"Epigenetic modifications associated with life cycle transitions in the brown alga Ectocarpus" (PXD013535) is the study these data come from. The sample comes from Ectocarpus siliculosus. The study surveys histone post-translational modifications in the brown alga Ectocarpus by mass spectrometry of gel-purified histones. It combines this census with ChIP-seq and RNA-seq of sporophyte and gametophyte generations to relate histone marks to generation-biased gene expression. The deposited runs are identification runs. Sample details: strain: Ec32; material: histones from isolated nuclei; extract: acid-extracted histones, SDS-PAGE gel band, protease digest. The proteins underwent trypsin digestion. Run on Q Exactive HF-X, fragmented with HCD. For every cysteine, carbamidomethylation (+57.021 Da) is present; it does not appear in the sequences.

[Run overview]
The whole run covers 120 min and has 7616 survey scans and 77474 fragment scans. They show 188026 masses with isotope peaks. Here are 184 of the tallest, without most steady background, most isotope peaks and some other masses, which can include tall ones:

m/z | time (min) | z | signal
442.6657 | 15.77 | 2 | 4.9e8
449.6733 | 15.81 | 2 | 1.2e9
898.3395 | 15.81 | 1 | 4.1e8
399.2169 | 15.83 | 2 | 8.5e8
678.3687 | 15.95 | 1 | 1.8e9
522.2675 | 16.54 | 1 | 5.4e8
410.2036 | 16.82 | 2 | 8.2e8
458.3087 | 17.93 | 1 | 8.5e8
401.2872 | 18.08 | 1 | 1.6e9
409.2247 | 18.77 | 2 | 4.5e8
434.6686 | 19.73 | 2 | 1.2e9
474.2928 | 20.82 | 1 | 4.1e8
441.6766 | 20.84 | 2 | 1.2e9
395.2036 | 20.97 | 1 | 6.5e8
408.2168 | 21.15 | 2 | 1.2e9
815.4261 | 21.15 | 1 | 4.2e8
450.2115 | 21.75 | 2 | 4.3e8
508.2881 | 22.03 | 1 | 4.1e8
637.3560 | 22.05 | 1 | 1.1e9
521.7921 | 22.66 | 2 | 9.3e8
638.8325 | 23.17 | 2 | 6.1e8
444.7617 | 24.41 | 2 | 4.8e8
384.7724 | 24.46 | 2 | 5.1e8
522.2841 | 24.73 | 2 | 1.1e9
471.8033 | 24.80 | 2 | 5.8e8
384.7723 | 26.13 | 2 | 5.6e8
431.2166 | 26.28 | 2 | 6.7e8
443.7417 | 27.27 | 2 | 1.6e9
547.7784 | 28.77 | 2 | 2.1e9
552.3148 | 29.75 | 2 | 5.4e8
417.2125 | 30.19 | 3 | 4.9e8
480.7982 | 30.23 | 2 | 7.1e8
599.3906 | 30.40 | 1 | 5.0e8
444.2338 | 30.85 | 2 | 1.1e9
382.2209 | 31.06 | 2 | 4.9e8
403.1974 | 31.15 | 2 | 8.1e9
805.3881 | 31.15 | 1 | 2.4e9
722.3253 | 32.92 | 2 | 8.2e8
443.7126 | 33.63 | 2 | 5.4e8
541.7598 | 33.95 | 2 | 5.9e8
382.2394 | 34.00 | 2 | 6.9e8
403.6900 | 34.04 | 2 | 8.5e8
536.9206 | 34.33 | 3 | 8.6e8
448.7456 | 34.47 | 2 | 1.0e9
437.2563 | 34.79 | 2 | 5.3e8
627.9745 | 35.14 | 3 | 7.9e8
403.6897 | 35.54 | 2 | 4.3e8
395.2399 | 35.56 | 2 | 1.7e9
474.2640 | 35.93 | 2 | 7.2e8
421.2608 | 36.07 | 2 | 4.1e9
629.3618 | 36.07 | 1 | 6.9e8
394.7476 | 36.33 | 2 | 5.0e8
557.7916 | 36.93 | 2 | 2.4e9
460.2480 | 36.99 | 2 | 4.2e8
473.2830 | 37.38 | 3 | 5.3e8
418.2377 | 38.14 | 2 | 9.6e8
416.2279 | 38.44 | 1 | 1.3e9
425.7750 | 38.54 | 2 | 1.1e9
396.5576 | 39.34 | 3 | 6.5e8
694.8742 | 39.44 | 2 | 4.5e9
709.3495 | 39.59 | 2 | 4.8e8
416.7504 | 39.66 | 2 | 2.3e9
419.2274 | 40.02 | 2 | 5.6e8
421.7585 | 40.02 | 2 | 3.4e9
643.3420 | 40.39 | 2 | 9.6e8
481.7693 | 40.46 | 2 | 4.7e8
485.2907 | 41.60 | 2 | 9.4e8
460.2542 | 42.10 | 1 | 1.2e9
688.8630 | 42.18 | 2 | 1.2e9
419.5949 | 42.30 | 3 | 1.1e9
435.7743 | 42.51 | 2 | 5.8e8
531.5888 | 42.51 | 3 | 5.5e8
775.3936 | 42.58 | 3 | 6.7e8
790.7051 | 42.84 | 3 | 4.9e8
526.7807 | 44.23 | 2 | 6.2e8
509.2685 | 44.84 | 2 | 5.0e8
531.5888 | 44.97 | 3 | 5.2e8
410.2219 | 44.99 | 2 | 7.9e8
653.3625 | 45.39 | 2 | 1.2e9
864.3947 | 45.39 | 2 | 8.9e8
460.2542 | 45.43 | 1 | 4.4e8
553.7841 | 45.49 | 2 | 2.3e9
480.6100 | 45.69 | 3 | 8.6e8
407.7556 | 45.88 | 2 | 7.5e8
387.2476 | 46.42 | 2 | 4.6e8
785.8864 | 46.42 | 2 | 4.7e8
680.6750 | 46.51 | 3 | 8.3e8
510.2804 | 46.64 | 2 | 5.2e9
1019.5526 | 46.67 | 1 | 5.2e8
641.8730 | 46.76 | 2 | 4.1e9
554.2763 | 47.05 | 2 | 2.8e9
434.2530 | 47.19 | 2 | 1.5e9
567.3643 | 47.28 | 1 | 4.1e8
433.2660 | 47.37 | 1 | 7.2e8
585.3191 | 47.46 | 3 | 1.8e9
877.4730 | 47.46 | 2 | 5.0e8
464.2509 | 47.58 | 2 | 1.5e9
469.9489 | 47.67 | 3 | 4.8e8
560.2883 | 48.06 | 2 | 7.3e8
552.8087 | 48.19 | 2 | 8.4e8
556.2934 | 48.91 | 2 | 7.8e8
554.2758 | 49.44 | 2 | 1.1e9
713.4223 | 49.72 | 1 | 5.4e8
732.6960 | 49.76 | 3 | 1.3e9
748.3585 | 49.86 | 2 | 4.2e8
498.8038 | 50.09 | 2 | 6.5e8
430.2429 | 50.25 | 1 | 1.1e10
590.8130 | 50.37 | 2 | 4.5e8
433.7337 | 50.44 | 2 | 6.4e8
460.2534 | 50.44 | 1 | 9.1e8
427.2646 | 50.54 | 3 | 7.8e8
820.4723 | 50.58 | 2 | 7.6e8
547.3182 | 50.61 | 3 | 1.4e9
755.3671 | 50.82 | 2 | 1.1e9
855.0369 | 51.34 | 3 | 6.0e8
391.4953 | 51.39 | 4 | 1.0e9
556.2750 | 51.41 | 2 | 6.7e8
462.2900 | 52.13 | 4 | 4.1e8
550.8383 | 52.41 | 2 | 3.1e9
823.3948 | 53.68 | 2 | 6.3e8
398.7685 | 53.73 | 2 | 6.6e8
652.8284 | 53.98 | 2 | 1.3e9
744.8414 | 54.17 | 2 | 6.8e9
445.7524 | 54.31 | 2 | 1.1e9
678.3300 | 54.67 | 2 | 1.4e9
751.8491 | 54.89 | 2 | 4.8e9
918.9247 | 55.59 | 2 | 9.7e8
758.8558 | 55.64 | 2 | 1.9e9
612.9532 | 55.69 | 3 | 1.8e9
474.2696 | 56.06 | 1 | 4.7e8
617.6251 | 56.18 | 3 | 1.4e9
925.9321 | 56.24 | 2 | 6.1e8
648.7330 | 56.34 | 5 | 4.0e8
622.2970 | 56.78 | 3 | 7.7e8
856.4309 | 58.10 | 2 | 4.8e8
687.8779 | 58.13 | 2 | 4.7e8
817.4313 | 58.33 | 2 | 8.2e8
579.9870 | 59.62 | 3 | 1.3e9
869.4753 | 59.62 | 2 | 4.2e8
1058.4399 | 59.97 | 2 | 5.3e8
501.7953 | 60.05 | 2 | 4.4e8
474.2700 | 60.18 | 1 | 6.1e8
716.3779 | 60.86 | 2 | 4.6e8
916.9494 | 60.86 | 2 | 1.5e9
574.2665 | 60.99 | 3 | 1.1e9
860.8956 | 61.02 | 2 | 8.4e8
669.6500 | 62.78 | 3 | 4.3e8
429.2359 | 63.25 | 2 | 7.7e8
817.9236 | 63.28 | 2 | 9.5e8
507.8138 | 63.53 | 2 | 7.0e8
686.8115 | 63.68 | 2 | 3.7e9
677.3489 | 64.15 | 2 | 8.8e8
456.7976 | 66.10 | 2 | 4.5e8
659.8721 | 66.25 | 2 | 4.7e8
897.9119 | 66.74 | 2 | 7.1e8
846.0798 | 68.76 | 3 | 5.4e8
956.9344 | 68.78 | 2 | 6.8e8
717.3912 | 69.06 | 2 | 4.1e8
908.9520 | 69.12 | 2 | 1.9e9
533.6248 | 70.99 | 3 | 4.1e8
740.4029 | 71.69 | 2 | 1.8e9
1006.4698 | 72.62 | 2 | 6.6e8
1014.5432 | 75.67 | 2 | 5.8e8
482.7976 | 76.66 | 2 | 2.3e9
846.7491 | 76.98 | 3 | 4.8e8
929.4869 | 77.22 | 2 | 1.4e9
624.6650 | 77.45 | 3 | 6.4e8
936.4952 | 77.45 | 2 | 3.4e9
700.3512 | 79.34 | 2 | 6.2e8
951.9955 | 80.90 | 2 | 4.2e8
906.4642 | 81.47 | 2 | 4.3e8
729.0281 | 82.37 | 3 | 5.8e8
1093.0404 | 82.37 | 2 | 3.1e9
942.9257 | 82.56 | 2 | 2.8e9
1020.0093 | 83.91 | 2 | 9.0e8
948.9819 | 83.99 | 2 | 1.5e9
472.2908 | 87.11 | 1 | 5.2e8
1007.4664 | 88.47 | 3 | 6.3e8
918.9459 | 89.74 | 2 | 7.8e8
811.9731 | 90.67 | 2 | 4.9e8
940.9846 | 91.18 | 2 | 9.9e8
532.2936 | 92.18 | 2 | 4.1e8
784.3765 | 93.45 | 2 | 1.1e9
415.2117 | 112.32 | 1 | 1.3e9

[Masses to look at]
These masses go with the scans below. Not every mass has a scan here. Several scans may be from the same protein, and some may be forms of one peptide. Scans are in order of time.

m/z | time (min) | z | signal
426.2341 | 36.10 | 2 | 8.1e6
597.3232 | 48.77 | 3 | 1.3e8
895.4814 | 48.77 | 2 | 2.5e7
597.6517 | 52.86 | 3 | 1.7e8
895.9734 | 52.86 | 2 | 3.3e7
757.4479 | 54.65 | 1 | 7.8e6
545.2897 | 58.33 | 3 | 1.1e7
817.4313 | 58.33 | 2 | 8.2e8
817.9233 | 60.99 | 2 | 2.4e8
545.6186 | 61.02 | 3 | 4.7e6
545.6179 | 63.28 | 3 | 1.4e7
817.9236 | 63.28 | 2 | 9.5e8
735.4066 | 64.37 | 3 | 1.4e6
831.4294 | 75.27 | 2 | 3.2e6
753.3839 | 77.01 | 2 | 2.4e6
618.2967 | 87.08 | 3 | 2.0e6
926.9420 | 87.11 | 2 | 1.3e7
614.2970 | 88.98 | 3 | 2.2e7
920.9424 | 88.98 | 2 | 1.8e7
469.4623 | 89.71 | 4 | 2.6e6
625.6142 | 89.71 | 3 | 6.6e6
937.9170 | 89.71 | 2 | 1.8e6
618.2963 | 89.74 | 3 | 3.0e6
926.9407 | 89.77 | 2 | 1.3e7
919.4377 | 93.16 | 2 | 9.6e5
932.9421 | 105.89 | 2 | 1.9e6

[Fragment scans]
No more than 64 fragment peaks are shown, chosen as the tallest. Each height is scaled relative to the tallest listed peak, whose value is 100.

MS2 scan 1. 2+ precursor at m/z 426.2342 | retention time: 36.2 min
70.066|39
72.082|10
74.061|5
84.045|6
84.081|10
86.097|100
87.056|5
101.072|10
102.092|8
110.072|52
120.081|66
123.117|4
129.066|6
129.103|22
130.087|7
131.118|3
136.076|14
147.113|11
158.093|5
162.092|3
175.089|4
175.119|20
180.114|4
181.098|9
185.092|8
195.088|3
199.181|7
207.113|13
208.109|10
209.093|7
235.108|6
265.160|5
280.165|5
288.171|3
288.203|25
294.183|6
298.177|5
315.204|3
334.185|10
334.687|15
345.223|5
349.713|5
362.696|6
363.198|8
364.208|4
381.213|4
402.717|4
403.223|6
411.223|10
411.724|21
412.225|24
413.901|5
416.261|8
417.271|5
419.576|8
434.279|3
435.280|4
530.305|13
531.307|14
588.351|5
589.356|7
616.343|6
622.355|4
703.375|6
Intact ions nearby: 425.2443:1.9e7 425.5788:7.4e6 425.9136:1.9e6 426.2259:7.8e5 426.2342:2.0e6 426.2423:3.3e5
Ions assigned:
  147.113 y1
  294.183 y2
  381.213 y3
  622.355 y6
  129.066 b2
  129.103 y1-H2O
  130.087 y1-NH3
  363.198 y3-H2O
  101.072 a2
  74.061 T immonium
  84.081 K-NH3 immonium
  86.097 L/I immonium
  120.081 F immonium
Best hit: GATGAISFK 0.65

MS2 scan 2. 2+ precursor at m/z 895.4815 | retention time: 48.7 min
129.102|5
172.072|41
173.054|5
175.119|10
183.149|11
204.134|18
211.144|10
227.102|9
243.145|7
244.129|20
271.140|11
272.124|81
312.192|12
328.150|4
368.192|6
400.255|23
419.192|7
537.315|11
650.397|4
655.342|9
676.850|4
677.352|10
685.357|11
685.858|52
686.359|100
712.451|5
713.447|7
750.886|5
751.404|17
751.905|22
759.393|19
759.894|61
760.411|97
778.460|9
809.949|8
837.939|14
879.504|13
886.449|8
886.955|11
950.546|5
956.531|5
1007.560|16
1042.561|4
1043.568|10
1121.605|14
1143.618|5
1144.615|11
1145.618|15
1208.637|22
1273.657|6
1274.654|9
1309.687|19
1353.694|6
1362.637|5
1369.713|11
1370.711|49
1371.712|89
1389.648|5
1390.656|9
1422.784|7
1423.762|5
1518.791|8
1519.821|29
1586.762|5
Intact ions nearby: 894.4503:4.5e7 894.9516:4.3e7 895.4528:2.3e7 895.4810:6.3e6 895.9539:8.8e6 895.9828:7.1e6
Ions assigned:
  175.119 y1
  537.315 y4
  650.397 y5
  778.460 y7
  879.504 y8
  950.546 y9
  1007.560 y10
  1121.605 y11
  1208.637 y12
  1309.687 y13
  655.342 y13(2+)
  1519.821 y15
  760.411 y15(2+)
  809.949 y16(2+)
  172.072 b2
  271.140 b3
  368.192 b4
  751.404 y15-H2O(2+)
  751.905 y15-NH3(2+)
  243.145 a3
  312.192 int(PLT)
Best hit: GNVPLTSNGATGAISFKR 0.99
Further peaks fit a co-eluting peptide: DGVFPETSNEGRVPVGK [z=2] - b2 173.054, y2 204.134, b3 272.124, y4 400.255, b4 419.192, y7 712.451, y10 1042.561, y11 1143.618, y13 1369.713

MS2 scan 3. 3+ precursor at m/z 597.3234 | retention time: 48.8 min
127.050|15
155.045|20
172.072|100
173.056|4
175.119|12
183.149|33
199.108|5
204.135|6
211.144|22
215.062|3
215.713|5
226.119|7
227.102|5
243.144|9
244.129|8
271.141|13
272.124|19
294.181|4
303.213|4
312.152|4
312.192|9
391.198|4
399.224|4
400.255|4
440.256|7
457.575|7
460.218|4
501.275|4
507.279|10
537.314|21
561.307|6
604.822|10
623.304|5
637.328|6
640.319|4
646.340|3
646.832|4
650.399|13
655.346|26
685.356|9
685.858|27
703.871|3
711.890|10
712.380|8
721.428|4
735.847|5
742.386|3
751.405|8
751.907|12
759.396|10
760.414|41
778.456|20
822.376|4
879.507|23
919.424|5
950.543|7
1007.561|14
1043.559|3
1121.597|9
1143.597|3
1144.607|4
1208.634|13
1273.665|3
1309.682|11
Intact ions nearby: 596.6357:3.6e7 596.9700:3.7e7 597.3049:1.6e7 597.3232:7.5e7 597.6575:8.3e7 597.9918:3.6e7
Same neutral mass as scan 2, at another charge and at about the same time. The peaks in common include scan 2's y8, y9, y10, y11, y12, y13, y13(2+) and y15(2+).
Ions assigned:
  175.119 y1
  303.213 y2
  537.314 y4
  650.399 y5
  721.428 y6
  778.456 y7
  879.507 y8
  440.256 y8(2+)
  950.543 y9
  1007.561 y10
  1121.597 y11
  561.307 y11(2+)
  1208.634 y12
  604.822 y12(2+)
  1309.682 y13
  655.346 y13(2+)
  711.890 y14(2+)
  760.414 y15(2+)
  507.279 y15(3+)
  172.072 b2
  271.141 b3
  646.340 y13-H2O(2+)
  646.832 y13-NH3(2+)
  751.405 y15-H2O(2+)
  751.907 y15-NH3(2+)
  155.045 b2-NH3
  243.144 a3
  183.149 int(PL-CO)
  211.144 int(PL)
  294.181 int(PLT-H2O)
  312.192 int(PLT)
  399.224 int(PLTS)
Best hit: GNVPLTSNGATGAISFKR 0.99

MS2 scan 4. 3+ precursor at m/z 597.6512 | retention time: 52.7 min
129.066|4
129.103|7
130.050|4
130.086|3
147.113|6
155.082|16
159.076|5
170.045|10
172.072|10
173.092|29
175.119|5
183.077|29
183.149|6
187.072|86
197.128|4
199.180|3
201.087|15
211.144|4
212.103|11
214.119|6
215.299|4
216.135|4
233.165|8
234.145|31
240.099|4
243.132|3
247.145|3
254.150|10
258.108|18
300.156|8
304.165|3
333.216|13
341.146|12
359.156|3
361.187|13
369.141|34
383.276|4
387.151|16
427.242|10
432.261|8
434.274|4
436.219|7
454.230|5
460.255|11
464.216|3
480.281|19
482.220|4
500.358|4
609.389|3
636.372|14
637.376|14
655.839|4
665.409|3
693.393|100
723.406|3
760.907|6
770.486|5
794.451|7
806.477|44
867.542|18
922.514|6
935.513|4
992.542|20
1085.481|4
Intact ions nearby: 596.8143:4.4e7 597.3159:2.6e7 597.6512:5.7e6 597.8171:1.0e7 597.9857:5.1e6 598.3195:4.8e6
Ions assigned: nothing assigned
Best hit: unidentified

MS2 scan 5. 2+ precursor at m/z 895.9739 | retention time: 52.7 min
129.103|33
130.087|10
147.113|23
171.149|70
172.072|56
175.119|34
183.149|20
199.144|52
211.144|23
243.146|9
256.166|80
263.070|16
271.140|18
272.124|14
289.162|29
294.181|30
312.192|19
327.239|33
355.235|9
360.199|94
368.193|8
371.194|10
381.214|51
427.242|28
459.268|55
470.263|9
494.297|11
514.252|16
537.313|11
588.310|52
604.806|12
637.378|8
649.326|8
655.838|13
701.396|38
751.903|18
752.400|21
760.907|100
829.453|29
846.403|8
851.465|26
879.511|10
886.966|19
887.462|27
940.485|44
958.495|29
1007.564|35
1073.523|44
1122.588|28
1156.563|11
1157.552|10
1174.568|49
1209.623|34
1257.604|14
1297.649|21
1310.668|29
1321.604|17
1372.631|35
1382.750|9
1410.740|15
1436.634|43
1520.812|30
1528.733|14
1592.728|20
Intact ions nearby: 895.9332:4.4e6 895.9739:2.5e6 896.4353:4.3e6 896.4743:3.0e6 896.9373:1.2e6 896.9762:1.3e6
Relative to scan 2, the neutral mass is about 0.98 Da heavier. The peaks in common include that scan's b2, b3, b4, y1, y4, y8 and y10. Shifted by that mass, divided by the ion's charge: that scan's y11 to 1122.588, y12 to 1209.623, y13 to 1310.668, y13(2+) to 655.838, y15 to 1520.812.
Ions assigned:
  175.119 y1
  537.313 y4
  879.511 y8
  1007.564 y10
  1122.588 y11
  1209.623 y12
  1310.668 y13
  655.838 y13(2+)
  1520.812 y15
  760.907 y15(2+)
  172.072 b2
  271.140 b3
  368.193 b4
  751.903 y15-H2O(2+)
  752.400 y15-NH3(2+)
  243.146 a3
  886.966 parent-H2O(2+)
  887.462 parent-NH3(2+)
  294.181 int(PLT-H2O)
  312.192 int(PLT)
  514.252 int(PLTSN(+0.98))
Best hit: GNVPLTSN(+0.98)GATGAISFKR 0.99

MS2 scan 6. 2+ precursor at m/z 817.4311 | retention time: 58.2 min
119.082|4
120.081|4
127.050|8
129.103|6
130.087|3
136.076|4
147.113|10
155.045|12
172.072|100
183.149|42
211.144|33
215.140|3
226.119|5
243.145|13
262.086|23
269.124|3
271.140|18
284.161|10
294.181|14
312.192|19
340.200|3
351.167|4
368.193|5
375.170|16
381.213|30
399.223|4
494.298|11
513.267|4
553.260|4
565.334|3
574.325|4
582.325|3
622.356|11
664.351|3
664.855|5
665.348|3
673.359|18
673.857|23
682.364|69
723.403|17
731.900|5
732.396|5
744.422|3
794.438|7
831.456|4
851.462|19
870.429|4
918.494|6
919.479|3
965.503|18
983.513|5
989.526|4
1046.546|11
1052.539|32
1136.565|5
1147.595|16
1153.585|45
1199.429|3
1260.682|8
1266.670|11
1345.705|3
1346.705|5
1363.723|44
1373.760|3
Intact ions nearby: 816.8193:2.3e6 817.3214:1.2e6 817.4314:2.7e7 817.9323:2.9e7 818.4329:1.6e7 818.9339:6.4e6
Against scan 3, this peptide measures about 156.10 Da lighter. The peaks in common include that scan's b2 and b3. Shifted by that mass: that scan's y2 to 147.113 (y1 here), y4 to 381.213 (y3 here), y5 to 494.298 (y4 here), y6 to 565.334 (y5 here), y7 to 622.356 (y6 here).
Ions assigned:
  147.113 y1
  294.181 y2
  381.213 y3
  494.298 y4
  565.334 y5
  622.356 y6
  723.403 y7
  794.438 y8
  851.462 y9
  965.503 y10
  1052.539 y11
  1153.585 y12
  1266.670 y13
  1363.723 y14
  682.364 y14(2+)
  731.900 y15(2+)
  172.072 b2
  271.140 b3
  368.193 b4
  582.325 b6
  129.103 y1-H2O
  130.087 y1-NH3
  1136.565 y12-NH3
  1345.705 y14-H2O
  1346.705 y14-NH3
  673.359 y14-H2O(2+)
  673.857 y14-NH3(2+)
  155.045 b2-NH3
  351.167 b4-NH3
  243.145 a3
  340.200 a4
  183.149 int(PL-CO)
  211.144 int(PL)
  215.140 int(LT)
  312.192 int(PLT)
  399.223 int(PLTS)
  513.267 int(PLTSN)
  120.081 F immonium
  732.396 y15(2+) isotope
Best hit: GNVPLTSNGATGAISFK 0.99

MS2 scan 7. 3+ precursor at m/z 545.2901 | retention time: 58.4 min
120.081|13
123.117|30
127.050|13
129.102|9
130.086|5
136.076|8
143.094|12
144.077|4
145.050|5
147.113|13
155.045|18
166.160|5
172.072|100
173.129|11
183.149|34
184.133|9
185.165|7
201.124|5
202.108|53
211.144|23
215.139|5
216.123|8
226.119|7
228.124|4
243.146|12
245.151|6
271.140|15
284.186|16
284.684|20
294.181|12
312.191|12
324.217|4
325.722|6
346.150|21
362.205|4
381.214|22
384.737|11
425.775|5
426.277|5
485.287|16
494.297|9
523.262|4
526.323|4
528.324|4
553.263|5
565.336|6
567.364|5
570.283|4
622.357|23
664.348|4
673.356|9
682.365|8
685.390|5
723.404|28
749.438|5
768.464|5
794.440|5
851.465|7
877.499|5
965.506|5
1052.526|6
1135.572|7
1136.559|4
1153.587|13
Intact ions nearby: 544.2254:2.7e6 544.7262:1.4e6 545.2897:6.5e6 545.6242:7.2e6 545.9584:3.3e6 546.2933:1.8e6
Same neutral mass as scan 6, at another charge and at about the same time. Shared peaks include that scan's y5, y6, y7, y8, y9, y10, y12 and y14(2+).
Ions assigned:
  147.113 y1
  294.181 y2
  381.214 y3
  494.297 y4
  565.336 y5
  622.357 y6
  723.404 y7
  362.205 y7(2+)
  794.440 y8
  851.465 y9
  965.506 y10
  1153.587 y12
  682.365 y14(2+)
  172.072 b2
  271.140 b3
  129.102 y1-H2O
  130.086 y1-NH3
  1135.572 y12-H2O
  1136.559 y12-NH3
  673.356 y14-H2O(2+)
  155.045 b2-NH3
  144.077 a2
  243.146 a3
  173.129 int(IS-CO)
  183.149 int(PL-CO)
  201.124 int(IS)
  211.144 int(PL)
  215.139 int(LT)
  312.191 int(PLT)
  120.081 F immonium
Best hit: GNVPLTSNGATGAISFK 0.99

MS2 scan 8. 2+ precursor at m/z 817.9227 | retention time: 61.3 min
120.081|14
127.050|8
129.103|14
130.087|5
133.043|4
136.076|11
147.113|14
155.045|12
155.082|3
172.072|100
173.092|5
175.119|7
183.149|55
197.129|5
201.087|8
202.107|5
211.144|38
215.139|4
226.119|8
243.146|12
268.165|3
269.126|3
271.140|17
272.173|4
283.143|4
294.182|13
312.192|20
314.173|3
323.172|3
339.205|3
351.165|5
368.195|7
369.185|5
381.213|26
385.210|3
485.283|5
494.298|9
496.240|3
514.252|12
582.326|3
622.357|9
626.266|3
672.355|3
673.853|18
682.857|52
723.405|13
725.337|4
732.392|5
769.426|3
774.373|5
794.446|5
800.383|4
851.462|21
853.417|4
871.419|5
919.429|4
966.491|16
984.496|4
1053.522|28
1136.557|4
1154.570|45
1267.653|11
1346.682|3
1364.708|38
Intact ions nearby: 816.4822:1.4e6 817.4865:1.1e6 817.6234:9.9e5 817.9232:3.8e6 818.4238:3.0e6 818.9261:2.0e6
Against scan 7, the neutral mass is about 0.98 Da heavier. The peaks in common include that scan's y1, y2, y3, y4, y6, y7, y8 and y9. Moved by the same mass, divided by the ion's charge: scan 7's y10 to 966.491, y12 to 1154.570, y14(2+) to 682.857.
Ions assigned:
  147.113 y1
  294.182 y2
  381.213 y3
  494.298 y4
  622.357 y6
  723.405 y7
  794.446 y8
  851.462 y9
  966.491 y10
  1053.522 y11
  1154.570 y12
  1267.653 y13
  1364.708 y14
  682.857 y14(2+)
  732.392 y15(2+)
  172.072 b2
  271.140 b3
  368.195 b4
  582.326 b6
  129.103 y1-H2O
  130.087 y1-NH3
  1136.557 y12-H2O
  673.853 y14-H2O(2+)
  155.045 b2-NH3
  351.165 b4-NH3
  243.146 a3
  155.082 int(AT-H2O)
  173.092 int(AT)
  183.149 int(PL-CO)
  197.129 int(VP)
  211.144 int(PL)
  215.139 int(LT)
  312.192 int(PLT)
  514.252 int(PLTSN(+0.98))
  120.081 F immonium
Best hit: GNVPLTSN(+0.98)GATGAISFK 0.99

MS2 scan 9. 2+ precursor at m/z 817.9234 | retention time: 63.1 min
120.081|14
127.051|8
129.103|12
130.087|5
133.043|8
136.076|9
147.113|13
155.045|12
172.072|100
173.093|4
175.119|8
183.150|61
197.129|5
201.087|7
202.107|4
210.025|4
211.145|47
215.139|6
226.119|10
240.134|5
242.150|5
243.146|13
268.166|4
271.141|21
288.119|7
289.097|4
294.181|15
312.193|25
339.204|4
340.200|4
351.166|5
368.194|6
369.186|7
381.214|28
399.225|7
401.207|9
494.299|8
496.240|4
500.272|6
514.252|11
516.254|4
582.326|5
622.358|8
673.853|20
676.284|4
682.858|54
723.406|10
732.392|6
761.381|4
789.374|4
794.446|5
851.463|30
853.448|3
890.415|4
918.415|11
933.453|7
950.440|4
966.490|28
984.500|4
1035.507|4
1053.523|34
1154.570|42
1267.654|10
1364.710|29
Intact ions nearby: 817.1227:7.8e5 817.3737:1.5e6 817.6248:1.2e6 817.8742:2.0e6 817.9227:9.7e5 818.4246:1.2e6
The same precursor as scan 8, but 2 min later. Shared peaks include that scan's y9, y10, y11, y12, y13, y14, y14(2+) and y15(2+).
Ions assigned:
  147.113 y1
  294.181 y2
  381.214 y3
  494.299 y4
  622.358 y6
  723.406 y7
  794.446 y8
  851.463 y9
  966.490 y10
  1053.523 y11
  1154.570 y12
  1267.654 y13
  1364.710 y14
  682.858 y14(2+)
  732.392 y15(2+)
  172.072 b2
  271.141 b3
  368.194 b4
  582.326 b6
  129.103 y1-H2O
  130.087 y1-NH3
  1035.507 y11-H2O
  673.853 y14-H2O(2+)
  155.045 b2-NH3
  351.166 b4-NH3
  243.146 a3
  340.200 a4
  173.093 int(AT)
  183.150 int(PL-CO)
  197.129 int(VP)
  211.145 int(PL)
  215.139 int(LT)
  242.150 int(GAI)
  312.193 int(PLT)
  399.225 int(PLTS)
  514.252 int(PLTSN(+0.98))
  120.081 F immonium
Best hit: GNVPLTSN(+0.98)GATGAISFK 0.99

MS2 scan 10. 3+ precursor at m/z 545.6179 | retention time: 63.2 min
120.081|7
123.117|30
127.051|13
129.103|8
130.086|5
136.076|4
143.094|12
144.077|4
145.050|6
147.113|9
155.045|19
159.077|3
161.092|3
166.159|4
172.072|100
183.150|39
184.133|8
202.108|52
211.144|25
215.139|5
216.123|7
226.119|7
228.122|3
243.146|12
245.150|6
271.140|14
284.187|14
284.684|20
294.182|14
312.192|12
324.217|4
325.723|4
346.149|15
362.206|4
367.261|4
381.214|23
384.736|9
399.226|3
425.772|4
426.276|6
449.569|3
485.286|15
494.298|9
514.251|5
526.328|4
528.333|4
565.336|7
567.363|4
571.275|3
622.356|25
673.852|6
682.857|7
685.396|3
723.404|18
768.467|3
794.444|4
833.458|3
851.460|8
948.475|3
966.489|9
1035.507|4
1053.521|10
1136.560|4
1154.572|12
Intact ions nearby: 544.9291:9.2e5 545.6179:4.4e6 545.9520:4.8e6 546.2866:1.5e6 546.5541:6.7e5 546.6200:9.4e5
Same neutral mass as scan 9, at another charge and at about the same time. Shared peaks include scan 9's y6, y7, y8, y9, y10, y11, y12 and y14(2+).
Ions assigned:
  147.113 y1
  294.182 y2
  381.214 y3
  494.298 y4
  565.336 y5
  622.356 y6
  723.404 y7
  362.206 y7(2+)
  794.444 y8
  851.460 y9
  966.489 y10
  1053.521 y11
  1154.572 y12
  682.857 y14(2+)
  172.072 b2
  271.140 b3
  129.103 y1-H2O
  130.086 y1-NH3
  833.458 y9-H2O
  948.475 y10-H2O
  1035.507 y11-H2O
  1136.560 y12-H2O
  673.852 y14-H2O(2+)
  155.045 b2-NH3
  144.077 a2
  243.146 a3
  159.077 int(TG)
  183.150 int(PL-CO)
  211.144 int(PL)
  215.139 int(LT)
  312.192 int(PLT)
  399.226 int(PLTS)
  514.251 int(PLTSN(+0.98))
  571.275 int(PLTSN(+0.98)G)
  120.081 F immonium
Best hit: GNVPLTSN(+0.98)GATGAISFK 0.99

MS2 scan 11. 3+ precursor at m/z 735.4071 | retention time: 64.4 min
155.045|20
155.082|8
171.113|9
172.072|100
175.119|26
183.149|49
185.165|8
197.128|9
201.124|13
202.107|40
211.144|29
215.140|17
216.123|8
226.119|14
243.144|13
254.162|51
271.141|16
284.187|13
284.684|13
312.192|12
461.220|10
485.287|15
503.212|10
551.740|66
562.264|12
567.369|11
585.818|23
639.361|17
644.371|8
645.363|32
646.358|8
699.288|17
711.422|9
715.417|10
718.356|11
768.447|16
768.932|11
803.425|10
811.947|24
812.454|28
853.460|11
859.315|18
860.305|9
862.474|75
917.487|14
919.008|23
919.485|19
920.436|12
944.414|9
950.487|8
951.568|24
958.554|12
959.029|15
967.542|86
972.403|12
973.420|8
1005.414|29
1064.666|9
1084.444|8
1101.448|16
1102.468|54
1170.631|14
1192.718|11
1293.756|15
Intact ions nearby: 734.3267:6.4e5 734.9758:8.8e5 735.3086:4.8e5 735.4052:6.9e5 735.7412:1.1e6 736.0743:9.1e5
Against scan 2, this peptide measures about 414.25 Da heavier. The peaks in common include scan 2's b2 and b3. Moved by the same mass, divided by the ion's charge: that scan's y4 to 951.568 (y8 here), y5 to 1064.666 (y9 here), y7 to 1192.718 (y11 here), y8 to 1293.756 (y12 here), y13(2+) to 862.474 (y17(2+) here).
Ions assigned:
  951.568 y8
  1064.666 y9
  1192.718 y11
  1293.756 y12
  711.422 y14(2+)
  811.947 y16(2+)
  862.474 y17(2+)
  919.008 y18(2+)
  967.542 y19(2+)
  645.363 y19(3+)
  172.072 b2
  271.141 b3
  215.140 y2-H2O
  803.425 y16-NH3(2+)
  853.460 y17-H2O(2+)
  959.029 y19-NH3(2+)
  155.045 b2-NH3
  243.144 a3
  312.192 int(PLT)
  812.454 y16(2+) isotope
Best hit: GNVPLTSNGATGAISFKRSITL 0.90

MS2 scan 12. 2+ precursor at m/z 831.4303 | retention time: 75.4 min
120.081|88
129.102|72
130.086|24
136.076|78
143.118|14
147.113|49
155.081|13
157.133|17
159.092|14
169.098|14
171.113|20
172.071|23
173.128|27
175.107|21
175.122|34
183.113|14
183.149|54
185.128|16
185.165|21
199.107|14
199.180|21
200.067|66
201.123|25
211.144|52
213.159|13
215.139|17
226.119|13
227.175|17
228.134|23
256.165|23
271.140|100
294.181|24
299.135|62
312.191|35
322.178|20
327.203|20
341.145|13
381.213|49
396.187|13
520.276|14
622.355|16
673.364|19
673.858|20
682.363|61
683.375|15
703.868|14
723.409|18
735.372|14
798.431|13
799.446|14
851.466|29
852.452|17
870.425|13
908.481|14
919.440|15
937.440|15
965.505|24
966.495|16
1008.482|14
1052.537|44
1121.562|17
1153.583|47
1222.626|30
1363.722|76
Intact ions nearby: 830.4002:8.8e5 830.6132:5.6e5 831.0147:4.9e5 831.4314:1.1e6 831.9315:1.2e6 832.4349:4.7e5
Against scan 7, the neutral mass is about 28.00 Da heavier. Recurring here: that scan's y2, y3, y6, y7, y9, y10, y12 and y14(2+). Shifted by that mass: that scan's b2 to 200.067, b3 to 299.135.
Ions assigned:
  147.113 y1
  294.181 y2
  381.213 y3
  622.355 y6
  723.409 y7
  851.466 y9
  965.505 y10
  1052.537 y11
  1153.583 y12
  1363.722 y14
  682.363 y14(2+)
  200.067 b2
  299.135 b3
  396.187 b4
  129.102 y1-H2O
  130.086 y1-NH3
  673.364 y14-H2O(2+)
  172.071 a2
  271.140 a3
  157.133 int(AI-CO)
  173.128 int(IS-CO)
  183.113 int(IS-H2O)
  183.149 int(PL-CO)
  185.128 int(AI)
  201.123 int(IS)
  211.144 int(PL)
  215.139 int(LT)
  312.191 int(PLT)
  120.081 F immonium
Best hit: (+27.99)-GNVPLTSNGATGAISFK 0.90

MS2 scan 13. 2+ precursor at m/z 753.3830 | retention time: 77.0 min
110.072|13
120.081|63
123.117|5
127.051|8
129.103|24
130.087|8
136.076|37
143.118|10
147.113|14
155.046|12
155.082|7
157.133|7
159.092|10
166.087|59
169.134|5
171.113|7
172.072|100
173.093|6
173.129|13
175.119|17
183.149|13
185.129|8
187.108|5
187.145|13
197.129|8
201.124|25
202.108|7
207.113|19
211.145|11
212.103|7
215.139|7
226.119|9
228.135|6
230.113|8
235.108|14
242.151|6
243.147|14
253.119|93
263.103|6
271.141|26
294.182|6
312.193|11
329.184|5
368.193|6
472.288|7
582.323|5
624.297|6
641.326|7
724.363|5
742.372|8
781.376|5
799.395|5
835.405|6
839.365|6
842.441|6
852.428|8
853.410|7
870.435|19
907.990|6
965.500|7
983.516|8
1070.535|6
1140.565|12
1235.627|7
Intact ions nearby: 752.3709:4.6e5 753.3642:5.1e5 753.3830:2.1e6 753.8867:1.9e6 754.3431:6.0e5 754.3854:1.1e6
Relative to scan 6, the neutral mass is about 128.10 Da lighter. Shared peaks include scan 6's b2, b3, b4 and b6. Shifted by that mass: that scan's y2 to 166.087 (y1 here), y3 to 253.119 (y2 here), y14 to 1235.627 (y13 here).
Ions assigned:
  166.087 y1
  253.119 y2
  1235.627 y13
  172.072 b2
  271.141 b3
  368.193 b4
  582.323 b6
  1140.565 b13
  235.108 y2-H2O
  155.046 b2-NH3
  243.147 a3
  155.082 int(AT-H2O)
  157.133 int(AI-CO)
  169.134 int(VP-CO)
  173.093 int(AT)
  173.129 int(IS-CO)
  183.149 int(PL-CO)
  185.129 int(AI)
  187.145 int(LT-CO)
  197.129 int(VP)
  201.124 int(IS)
  211.145 int(PL)
  212.103 int(GAT-H2O)
  215.139 int(LT)
  230.113 int(GAT)
  242.151 int(GAI)
  294.182 int(PLT-H2O)
  312.193 int(PLT)
  329.184 int(GAIS)
  120.081 F immonium
Best hit: GNVPLTSNGATGAISF 0.90

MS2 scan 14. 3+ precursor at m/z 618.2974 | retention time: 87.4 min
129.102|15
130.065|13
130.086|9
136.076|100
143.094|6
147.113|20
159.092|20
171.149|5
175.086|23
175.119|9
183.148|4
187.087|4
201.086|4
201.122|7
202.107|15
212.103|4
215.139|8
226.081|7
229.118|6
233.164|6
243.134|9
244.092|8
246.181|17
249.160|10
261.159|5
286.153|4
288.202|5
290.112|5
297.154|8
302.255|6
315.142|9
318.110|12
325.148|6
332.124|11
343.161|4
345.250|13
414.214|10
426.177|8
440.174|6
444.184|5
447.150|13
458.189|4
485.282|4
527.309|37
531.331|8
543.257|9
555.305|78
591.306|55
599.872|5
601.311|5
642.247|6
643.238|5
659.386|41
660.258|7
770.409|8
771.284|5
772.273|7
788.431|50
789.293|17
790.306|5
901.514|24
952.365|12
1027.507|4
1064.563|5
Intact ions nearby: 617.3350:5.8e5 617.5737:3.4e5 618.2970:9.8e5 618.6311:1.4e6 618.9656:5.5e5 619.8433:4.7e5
Ions assigned:
  147.113 y1
  246.181 y2
  345.250 y3
  531.331 y4
  659.386 y6
  788.431 y7
  901.514 y8
  1064.563 y9
  244.092 b2
  343.161 b3
  458.189 b4
  660.258 b5
  789.293 b6
  952.365 b7
  129.102 y1-H2O
  130.086 y1-NH3
  770.409 y7-H2O
  226.081 b2-H2O
  325.148 b3-H2O
  440.174 b4-H2O
  642.247 b5-H2O
  643.238 b5-NH3
  771.284 b6-H2O
  772.273 b6-NH3
  215.139 int(LE-CO)
  243.134 int(LE)
  286.153 int(WV)
  290.112 int(DW(+15.99)-CO)
  315.142 int(GAW)
  318.110 int(DW(+15.99))
  332.124 int(W(+15.99)E)
  414.214 int(GAWV)
  444.184 int(EGAW)
  447.150 int(DW(+15.99)E)
  136.076 Y immonium
  159.092 W immonium
Best hit: ENVDW(+15.99)EYLEGAWVVK 0.90

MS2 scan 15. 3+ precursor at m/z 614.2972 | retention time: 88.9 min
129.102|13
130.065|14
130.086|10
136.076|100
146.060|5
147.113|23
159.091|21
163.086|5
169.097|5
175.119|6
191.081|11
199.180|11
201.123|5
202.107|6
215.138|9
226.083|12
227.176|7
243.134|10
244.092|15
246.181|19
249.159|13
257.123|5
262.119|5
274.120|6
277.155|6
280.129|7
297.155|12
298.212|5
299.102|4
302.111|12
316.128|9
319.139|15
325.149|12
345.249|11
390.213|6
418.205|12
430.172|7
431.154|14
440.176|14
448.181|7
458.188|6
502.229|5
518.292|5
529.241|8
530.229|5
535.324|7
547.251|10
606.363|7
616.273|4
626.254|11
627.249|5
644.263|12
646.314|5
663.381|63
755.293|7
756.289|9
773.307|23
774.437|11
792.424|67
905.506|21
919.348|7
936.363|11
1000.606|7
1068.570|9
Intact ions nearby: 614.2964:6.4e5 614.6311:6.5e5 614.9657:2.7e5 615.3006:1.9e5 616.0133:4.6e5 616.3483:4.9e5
Against scan 14, the neutral mass is about 12.00 Da lighter. The peaks in common include scan 14's b2, b4, y1, y2 and y3.
Ions assigned:
  147.113 y1
  246.181 y2
  345.249 y3
  535.324 y4
  606.363 y5
  663.381 y6
  792.424 y7
  905.506 y8
  1068.570 y9
  244.092 b2
  458.188 b4
  644.263 b5
  773.307 b6
  936.363 b7
  129.102 y1-H2O
  130.086 y1-NH3
  518.292 y4-NH3
  226.083 b2-H2O
  325.149 b3-H2O
  440.176 b4-H2O
  626.254 b5-H2O
  755.293 b6-H2O
  756.289 b6-NH3
  919.348 b7-NH3
  616.273 a5
  215.138 int(LE-CO)
  243.134 int(LE)
  249.159 int(YL-CO)
  262.119 int(AW(+3.99))
  274.120 int(DW-CO)
  277.155 int(YL)
  302.111 int(DW)
  316.128 int(WE)
  319.139 int(GAW(+3.99))
  418.205 int(GAW(+3.99)V)
  431.154 int(DWE)
  448.181 int(EGAW(+3.99))
  136.076 Y immonium
  159.091 W immonium
Best hit: ENVDWEYLEGAW(+3.99)VVK 0.90

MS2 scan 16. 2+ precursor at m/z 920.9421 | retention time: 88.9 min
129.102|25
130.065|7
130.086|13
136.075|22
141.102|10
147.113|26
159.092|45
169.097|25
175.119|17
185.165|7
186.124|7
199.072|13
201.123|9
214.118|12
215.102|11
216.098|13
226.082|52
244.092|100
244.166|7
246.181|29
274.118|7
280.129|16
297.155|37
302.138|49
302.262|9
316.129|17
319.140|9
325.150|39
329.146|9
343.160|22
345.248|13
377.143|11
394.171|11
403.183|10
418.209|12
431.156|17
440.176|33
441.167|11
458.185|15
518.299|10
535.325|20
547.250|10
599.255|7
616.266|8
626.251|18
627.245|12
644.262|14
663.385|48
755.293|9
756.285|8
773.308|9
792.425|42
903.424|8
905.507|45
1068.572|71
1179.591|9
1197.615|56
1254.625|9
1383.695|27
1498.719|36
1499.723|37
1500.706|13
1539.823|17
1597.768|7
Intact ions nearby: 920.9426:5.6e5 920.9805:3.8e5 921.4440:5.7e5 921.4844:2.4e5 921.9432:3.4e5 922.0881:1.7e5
Same neutral mass as scan 15, at another charge and at about the same time. The peaks in common include that scan's y1, y2, y3, y4, y6, y7, y8 and y9.
Ions assigned:
  147.113 y1
  246.181 y2
  345.248 y3
  535.325 y4
  663.385 y6
  792.425 y7
  905.507 y8
  1068.572 y9
  1197.615 y10
  1383.695 y11
  1498.719 y12
  244.092 b2
  343.160 b3
  458.185 b4
  644.262 b5
  773.308 b6
  129.102 y1-H2O
  130.086 y1-NH3
  518.299 y4-NH3
  226.082 b2-H2O
  325.150 b3-H2O
  440.176 b4-H2O
  626.251 b5-H2O
  627.245 b5-NH3
  755.293 b6-H2O
  756.285 b6-NH3
  216.098 a2
  186.124 int(NV-CO)
  214.118 int(NV)
  215.102 int(VD)
  316.129 int(WE)
  319.140 int(GAW(+3.99))
  329.146 int(NVD)
  418.209 int(GAW(+3.99)V)
  431.156 int(DWE)
  136.075 Y immonium
  159.092 W immonium
  1499.723 y12 isotope
Best hit: ENVDWEYLEGAW(+3.99)VVK 0.90

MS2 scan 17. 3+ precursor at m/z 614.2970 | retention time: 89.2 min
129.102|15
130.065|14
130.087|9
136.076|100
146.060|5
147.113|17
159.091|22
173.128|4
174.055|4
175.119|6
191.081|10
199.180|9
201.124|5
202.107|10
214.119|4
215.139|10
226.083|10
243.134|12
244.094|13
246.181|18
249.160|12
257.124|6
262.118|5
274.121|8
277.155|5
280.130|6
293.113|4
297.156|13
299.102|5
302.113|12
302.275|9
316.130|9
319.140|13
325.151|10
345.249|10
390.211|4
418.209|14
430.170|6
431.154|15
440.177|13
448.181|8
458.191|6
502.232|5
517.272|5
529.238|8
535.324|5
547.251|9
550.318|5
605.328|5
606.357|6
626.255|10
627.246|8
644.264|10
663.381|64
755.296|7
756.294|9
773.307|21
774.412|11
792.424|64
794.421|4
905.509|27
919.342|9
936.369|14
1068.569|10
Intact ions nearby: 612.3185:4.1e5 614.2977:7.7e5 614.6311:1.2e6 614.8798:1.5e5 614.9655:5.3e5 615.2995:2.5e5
Same neutral mass as scan 16, in a different charge state and at about the same time. Shared peaks include that scan's y1, y2, y3, y4, y6, y7, y8 and y9.
Ions assigned:
  147.113 y1
  246.181 y2
  345.249 y3
  173.128 y3(2+)
  535.324 y4
  606.357 y5
  663.381 y6
  792.424 y7
  905.509 y8
  1068.569 y9
  244.094 b2
  458.191 b4
  644.264 b5
  773.307 b6
  936.369 b7
  129.102 y1-H2O
  130.087 y1-NH3
  774.412 y7-H2O
  226.083 b2-H2O
  325.151 b3-H2O
  440.177 b4-H2O
  626.255 b5-H2O
  627.246 b5-NH3
  755.296 b6-H2O
  919.342 b7-NH3
  214.119 int(NV)
  215.139 int(LE-CO)
  243.134 int(LE)
  249.160 int(YL-CO)
  262.118 int(AW(+3.99))
  277.155 int(YL)
  293.113 int(EY)
  302.113 int(DW)
  316.130 int(WE)
  319.140 int(GAW(+3.99))
  418.209 int(GAW(+3.99)V)
  431.154 int(DWE)
  448.181 int(EGAW(+3.99))
  136.076 Y immonium
  159.091 W immonium
Best hit: ENVDWEYLEGAW(+3.99)VVK 0.90

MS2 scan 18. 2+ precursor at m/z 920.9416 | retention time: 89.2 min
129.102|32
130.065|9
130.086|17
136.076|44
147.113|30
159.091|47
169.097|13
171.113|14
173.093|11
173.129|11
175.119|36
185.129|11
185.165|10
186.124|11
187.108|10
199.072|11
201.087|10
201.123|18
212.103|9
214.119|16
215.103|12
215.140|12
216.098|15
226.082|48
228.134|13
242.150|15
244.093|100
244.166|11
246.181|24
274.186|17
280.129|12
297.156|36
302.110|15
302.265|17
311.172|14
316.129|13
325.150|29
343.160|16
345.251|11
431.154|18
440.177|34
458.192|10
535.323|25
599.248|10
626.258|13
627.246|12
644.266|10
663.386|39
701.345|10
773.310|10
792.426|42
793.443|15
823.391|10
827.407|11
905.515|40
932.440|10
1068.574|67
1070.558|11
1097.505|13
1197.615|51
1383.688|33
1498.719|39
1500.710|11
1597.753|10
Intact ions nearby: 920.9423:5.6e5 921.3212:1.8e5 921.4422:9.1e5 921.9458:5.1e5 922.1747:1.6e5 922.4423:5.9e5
Same neutral mass as scan 17, in a different charge state and at about the same time. The peaks in common include scan 17's y1, y2, y3, y4, y6, y7, y8 and y9.
Ions assigned:
  147.113 y1
  246.181 y2
  345.251 y3
  535.323 y4
  663.386 y6
  792.426 y7
  905.515 y8
  1068.574 y9
  1197.615 y10
  1383.688 y11
  1498.719 y12
  244.093 b2
  343.160 b3
  458.192 b4
  644.266 b5
  773.310 b6
  129.102 y1-H2O
  130.086 y1-NH3
  226.082 b2-H2O
  325.150 b3-H2O
  440.177 b4-H2O
  626.258 b5-H2O
  627.246 b5-NH3
  216.098 a2
  186.124 int(NV-CO)
  187.108 int(VD-CO)
  214.119 int(NV)
  215.103 int(VD)
  316.129 int(WE)
  431.154 int(DWE)
  136.076 Y immonium
  159.091 W immonium
Best hit: ENVDWEYLEGAW(+3.99)VVK 0.90

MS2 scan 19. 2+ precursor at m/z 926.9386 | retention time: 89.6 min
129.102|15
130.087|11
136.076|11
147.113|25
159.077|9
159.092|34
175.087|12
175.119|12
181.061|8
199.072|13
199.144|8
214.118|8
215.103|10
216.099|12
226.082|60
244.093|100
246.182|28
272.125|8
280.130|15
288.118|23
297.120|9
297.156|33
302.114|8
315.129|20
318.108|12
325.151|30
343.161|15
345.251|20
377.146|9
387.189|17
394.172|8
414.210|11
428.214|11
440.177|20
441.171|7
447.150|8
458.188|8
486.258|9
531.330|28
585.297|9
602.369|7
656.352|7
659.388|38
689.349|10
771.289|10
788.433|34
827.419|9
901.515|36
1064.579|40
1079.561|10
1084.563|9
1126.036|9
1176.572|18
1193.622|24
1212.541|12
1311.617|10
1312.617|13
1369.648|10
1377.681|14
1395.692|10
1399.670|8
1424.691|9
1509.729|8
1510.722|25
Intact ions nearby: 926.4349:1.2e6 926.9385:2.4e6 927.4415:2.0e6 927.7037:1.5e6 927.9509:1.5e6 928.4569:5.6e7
The same neutral mass as scan 14, at another charge, but 2 min later. The peaks in common include that scan's y1, y2, y3, y4, y6, y7, y8 and y9.
Ions assigned:
  147.113 y1
  246.182 y2
  345.251 y3
  531.330 y4
  602.369 y5
  659.388 y6
  788.433 y7
  901.515 y8
  1064.579 y9
  1193.622 y10
  1395.692 y11
  1510.722 y12
  244.093 b2
  343.161 b3
  458.188 b4
  129.102 y1-H2O
  130.087 y1-NH3
  1377.681 y11-H2O
  689.349 y11-H2O(2+)
  226.082 b2-H2O
  325.151 b3-H2O
  440.177 b4-H2O
  771.289 b6-H2O
  216.099 a2
  199.144 int(VV)
  214.118 int(NV)
  215.103 int(VD)
  318.108 int(DW(+15.99))
  447.150 int(DW(+15.99)E)
  136.076 Y immonium
  159.092 W immonium
Best hit: ENVDW(+15.99)EYLEGAWVVK 0.90

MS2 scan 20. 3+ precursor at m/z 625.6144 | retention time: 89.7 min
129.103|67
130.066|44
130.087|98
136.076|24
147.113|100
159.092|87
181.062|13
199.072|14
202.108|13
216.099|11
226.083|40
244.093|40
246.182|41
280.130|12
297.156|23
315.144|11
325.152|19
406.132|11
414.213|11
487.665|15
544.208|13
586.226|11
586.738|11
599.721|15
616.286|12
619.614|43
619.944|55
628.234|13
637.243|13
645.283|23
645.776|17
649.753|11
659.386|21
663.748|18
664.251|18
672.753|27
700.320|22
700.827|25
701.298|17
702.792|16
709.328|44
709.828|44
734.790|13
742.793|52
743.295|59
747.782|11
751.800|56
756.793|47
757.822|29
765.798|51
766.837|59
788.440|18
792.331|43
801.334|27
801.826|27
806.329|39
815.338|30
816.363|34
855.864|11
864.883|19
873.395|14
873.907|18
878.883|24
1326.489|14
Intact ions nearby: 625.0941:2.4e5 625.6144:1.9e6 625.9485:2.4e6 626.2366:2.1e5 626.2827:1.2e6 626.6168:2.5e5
Against scan 14, the neutral mass is about 21.95 Da heavier. Recurring here: scan 14's b2, y1, y2, y6 and y7.
Ions assigned:
  147.113 y1
  246.182 y2
  659.386 y6
  788.440 y7
  616.286 y10(2+)
  709.328 y11(2+)
  766.837 y12(2+)
  816.363 y13(2+)
  873.395 y14(2+)
  244.093 b2
  129.103 y1-H2O
  130.087 y1-NH3
  700.320 y11-H2O(2+)
  757.822 y12-H2O(2+)
  864.883 y14-NH3(2+)
  226.083 b2-H2O
  325.152 b3-H2O
  1326.489 b11-H2O
  216.099 a2
  619.614 parent-H2O(3+)
  619.944 parent-NH3(3+)
  315.144 int(GAW)
  414.213 int(GAWV)
  136.076 Y immonium
  159.092 W immonium
  700.827 y11-H2O(2+) isotope
  709.828 y11(2+) isotope
Best hit: ENVDWEYLEGAWVVK with a calcium ion in place of two protons (+37.947 Da) (unlocalised) 0.90

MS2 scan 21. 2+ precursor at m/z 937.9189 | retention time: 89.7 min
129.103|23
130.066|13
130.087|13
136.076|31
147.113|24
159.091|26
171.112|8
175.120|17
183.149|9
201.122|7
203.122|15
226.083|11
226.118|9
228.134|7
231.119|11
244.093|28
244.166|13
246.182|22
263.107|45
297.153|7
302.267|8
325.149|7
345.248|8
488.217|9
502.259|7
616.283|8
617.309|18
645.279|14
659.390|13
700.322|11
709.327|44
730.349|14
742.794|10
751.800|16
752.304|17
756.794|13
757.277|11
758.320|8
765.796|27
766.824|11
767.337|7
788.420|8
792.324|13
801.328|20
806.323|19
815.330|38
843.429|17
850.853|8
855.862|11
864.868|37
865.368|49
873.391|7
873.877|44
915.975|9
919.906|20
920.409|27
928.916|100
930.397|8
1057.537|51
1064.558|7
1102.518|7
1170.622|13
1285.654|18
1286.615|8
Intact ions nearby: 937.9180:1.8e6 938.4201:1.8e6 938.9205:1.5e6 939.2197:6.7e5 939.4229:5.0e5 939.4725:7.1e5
Same neutral mass as scan 20, at another charge and at about the same time. Recurring here: that scan's b2, y1, y2, y6, y10(2+), y11(2+) and y14(2+).
Ions assigned:
  147.113 y1
  246.182 y2
  345.248 y3
  659.390 y6
  788.420 y7
  1064.558 y9
  616.283 y10(2+)
  709.327 y11(2+)
  873.391 y14(2+)
  244.093 b2
  129.103 y1-H2O
  130.087 y1-NH3
  700.322 y11-H2O(2+)
  758.320 y12-NH3(2+)
  864.868 y14-NH3(2+)
  226.083 b2-H2O
  325.149 b3-H2O
  928.916 parent-H2O(2+)
  136.076 Y immonium
  159.091 W immonium
  865.368 y14-NH3(2+) isotope
Best hit: ENVDWEYLEGAWVVK plus a calcium ion in place of two protons (+37.947 Da), site not determined 0.90

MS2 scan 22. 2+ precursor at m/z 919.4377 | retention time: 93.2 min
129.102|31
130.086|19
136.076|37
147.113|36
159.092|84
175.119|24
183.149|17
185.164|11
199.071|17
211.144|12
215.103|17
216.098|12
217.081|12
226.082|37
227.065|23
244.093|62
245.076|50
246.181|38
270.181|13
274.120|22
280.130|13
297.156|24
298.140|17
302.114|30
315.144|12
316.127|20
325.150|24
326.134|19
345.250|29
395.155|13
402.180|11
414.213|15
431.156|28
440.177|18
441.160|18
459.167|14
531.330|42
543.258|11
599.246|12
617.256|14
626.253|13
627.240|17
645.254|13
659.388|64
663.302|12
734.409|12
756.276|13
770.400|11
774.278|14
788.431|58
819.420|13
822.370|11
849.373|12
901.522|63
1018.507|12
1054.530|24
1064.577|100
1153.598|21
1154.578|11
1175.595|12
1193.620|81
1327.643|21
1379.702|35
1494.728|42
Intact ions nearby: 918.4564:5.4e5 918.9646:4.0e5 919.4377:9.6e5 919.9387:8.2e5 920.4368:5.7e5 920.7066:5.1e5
Relative to scan 18, the neutral mass is about 3.01 Da lighter. Recurring here: scan 18's y1, y2 and y3.
Ions assigned:
  147.113 y1
  246.181 y2
  345.250 y3
  531.330 y4
  659.388 y6
  788.431 y7
  901.522 y8
  1064.577 y9
  1193.620 y10
  1379.702 y11
  1494.728 y12
  245.076 b2
  645.254 b5
  129.102 y1-H2O
  130.086 y1-NH3
  227.065 b2-H2O
  326.134 b3-H2O
  441.160 b4-H2O
  627.240 b5-H2O
  217.081 a2
  617.256 a5
  215.103 int(N(+0.98)V)
  274.120 int(DW-CO)
  302.114 int(DW)
  315.144 int(GAW)
  316.127 int(WE)
  414.213 int(GAWV)
  431.156 int(DWE)
  136.076 Y immonium
  159.092 W immonium
Best hit: EN(+0.98)VDWEYLEGAWVVK 0.65

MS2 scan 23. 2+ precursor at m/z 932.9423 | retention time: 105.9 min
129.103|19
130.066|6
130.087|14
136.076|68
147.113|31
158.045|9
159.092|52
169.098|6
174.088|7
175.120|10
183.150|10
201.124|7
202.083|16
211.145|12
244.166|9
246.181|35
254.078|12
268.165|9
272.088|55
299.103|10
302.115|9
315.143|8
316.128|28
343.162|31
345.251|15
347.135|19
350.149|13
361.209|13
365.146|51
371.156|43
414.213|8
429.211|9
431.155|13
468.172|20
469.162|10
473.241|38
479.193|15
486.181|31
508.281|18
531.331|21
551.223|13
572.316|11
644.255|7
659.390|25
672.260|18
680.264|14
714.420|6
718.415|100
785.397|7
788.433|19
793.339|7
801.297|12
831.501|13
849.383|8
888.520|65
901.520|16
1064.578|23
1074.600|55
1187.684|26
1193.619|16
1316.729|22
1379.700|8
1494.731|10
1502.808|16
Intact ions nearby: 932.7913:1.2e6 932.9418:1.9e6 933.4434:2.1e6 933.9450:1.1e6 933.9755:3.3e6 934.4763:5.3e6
Against scan 20, the neutral mass is about 9.95 Da lighter. Shared peaks include scan 20's y1, y2, y6 and y7.
Ions assigned:
  147.113 y1
  246.181 y2
  345.251 y3
  531.331 y4
  659.390 y6
  788.433 y7
  901.520 y8
  1064.578 y9
  1193.619 y10
  1379.700 y11
  1494.731 y12
  158.045 b1
  272.088 b2
  371.156 b3
  486.181 b4
  672.260 b5
  801.297 b6
  129.103 y1-H2O
  130.087 y1-NH3
  254.078 b2-H2O
  468.172 b4-H2O
  469.162 b4-NH3
  343.162 a3
  302.115 int(DW)
  315.143 int(GAW)
  316.128 int(WE)
  414.213 int(GAWV)
  431.155 int(DWE)
  479.193 int(WEY)
  136.076 Y immonium
  159.092 W immonium
Best hit: (+27.99)-ENVDWEYLEGAWVVK 0.90

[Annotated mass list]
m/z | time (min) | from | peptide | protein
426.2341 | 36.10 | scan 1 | GATGAISFK (uncertain) | Adhesin domain-containing protein (D8LJ91), if the peptide is right
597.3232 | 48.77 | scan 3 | GNVPLTSNGATGAISFKR | Adhesin domain-containing protein (D8LJ91)
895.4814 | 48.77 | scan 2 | GNVPLTSNGATGAISFKR | Adhesin domain-containing protein (D8LJ91)
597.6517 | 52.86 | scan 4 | unknown | -
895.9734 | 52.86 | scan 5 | GNVPLTSN(+0.98)GATGAISFKR | Adhesin domain-containing protein (D8LJ91)
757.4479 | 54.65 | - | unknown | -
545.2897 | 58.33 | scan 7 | GNVPLTSNGATGAISFK | Adhesin domain-containing protein (D8LJ91)
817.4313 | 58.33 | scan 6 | GNVPLTSNGATGAISFK | Adhesin domain-containing protein (D8LJ91)
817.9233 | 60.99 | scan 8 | GNVPLTSN(+0.98)GATGAISFK | Adhesin domain-containing protein (D8LJ91)
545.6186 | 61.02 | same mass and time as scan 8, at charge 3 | GNVPLTSN(+0.98)GATGAISFK | Adhesin domain-containing protein (D8LJ91)
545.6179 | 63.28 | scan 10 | GNVPLTSN(+0.98)GATGAISFK | Adhesin domain-containing protein (D8LJ91)
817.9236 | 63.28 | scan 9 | GNVPLTSN(+0.98)GATGAISFK | Adhesin domain-containing protein (D8LJ91)
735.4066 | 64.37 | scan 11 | GNVPLTSNGATGAISFKRSITL | Adhesin domain-containing protein (D8LJ91)
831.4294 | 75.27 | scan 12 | (+27.99)-GNVPLTSNGATGAISFK | Adhesin domain-containing protein (D8LJ91)
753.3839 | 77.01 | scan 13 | GNVPLTSNGATGAISF | Adhesin domain-containing protein (D8LJ91)
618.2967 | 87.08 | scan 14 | ENVDW(+15.99)EYLEGAWVVK | Adhesin domain-containing protein (D8LJ91)
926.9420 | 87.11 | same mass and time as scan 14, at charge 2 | ENVDW(+15.99)EYLEGAWVVK | Adhesin domain-containing protein (D8LJ91)
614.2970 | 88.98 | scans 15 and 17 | ENVDWEYLEGAW(+3.99)VVK | Adhesin domain-containing protein (D8LJ91)
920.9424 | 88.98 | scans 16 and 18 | ENVDWEYLEGAW(+3.99)VVK | Adhesin domain-containing protein (D8LJ91)
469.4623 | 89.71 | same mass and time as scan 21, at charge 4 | ENVDWEYLEGAWVVK + a calcium ion in place of two protons (+37.947 Da) (site open) | Adhesin domain-containing protein (D8LJ91)
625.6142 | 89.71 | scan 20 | ENVDWEYLEGAWVVK plus a calcium ion in place of two protons (+37.947 Da), site not determined | Adhesin domain-containing protein (D8LJ91)
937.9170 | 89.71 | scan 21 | ENVDWEYLEGAWVVK with a calcium ion in place of two protons (+37.947 Da) (unlocalised) | Adhesin domain-containing protein (D8LJ91)
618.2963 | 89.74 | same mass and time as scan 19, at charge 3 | ENVDW(+15.99)EYLEGAWVVK | Adhesin domain-containing protein (D8LJ91)
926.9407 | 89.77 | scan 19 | ENVDW(+15.99)EYLEGAWVVK | Adhesin domain-containing protein (D8LJ91)
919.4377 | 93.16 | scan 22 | EN(+0.98)VDWEYLEGAWVVK (uncertain) | Adhesin domain-containing protein (D8LJ91), if the peptide is right
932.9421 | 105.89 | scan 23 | (+27.99)-ENVDWEYLEGAWVVK | Adhesin domain-containing protein (D8LJ91)

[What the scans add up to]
- Scans 2, 3, 5, 6, 7, 8, 9, 10, 11, 12, 13, 14, 15, 16, 17, 18, 19, 20, 21 and 23: 5 peptides of Adhesin domain-containing protein (Esi_0024_0144, D8LJ91). These scans cover residues 256-292 of its 292 residues. Scans 1 and 22 may belong here too.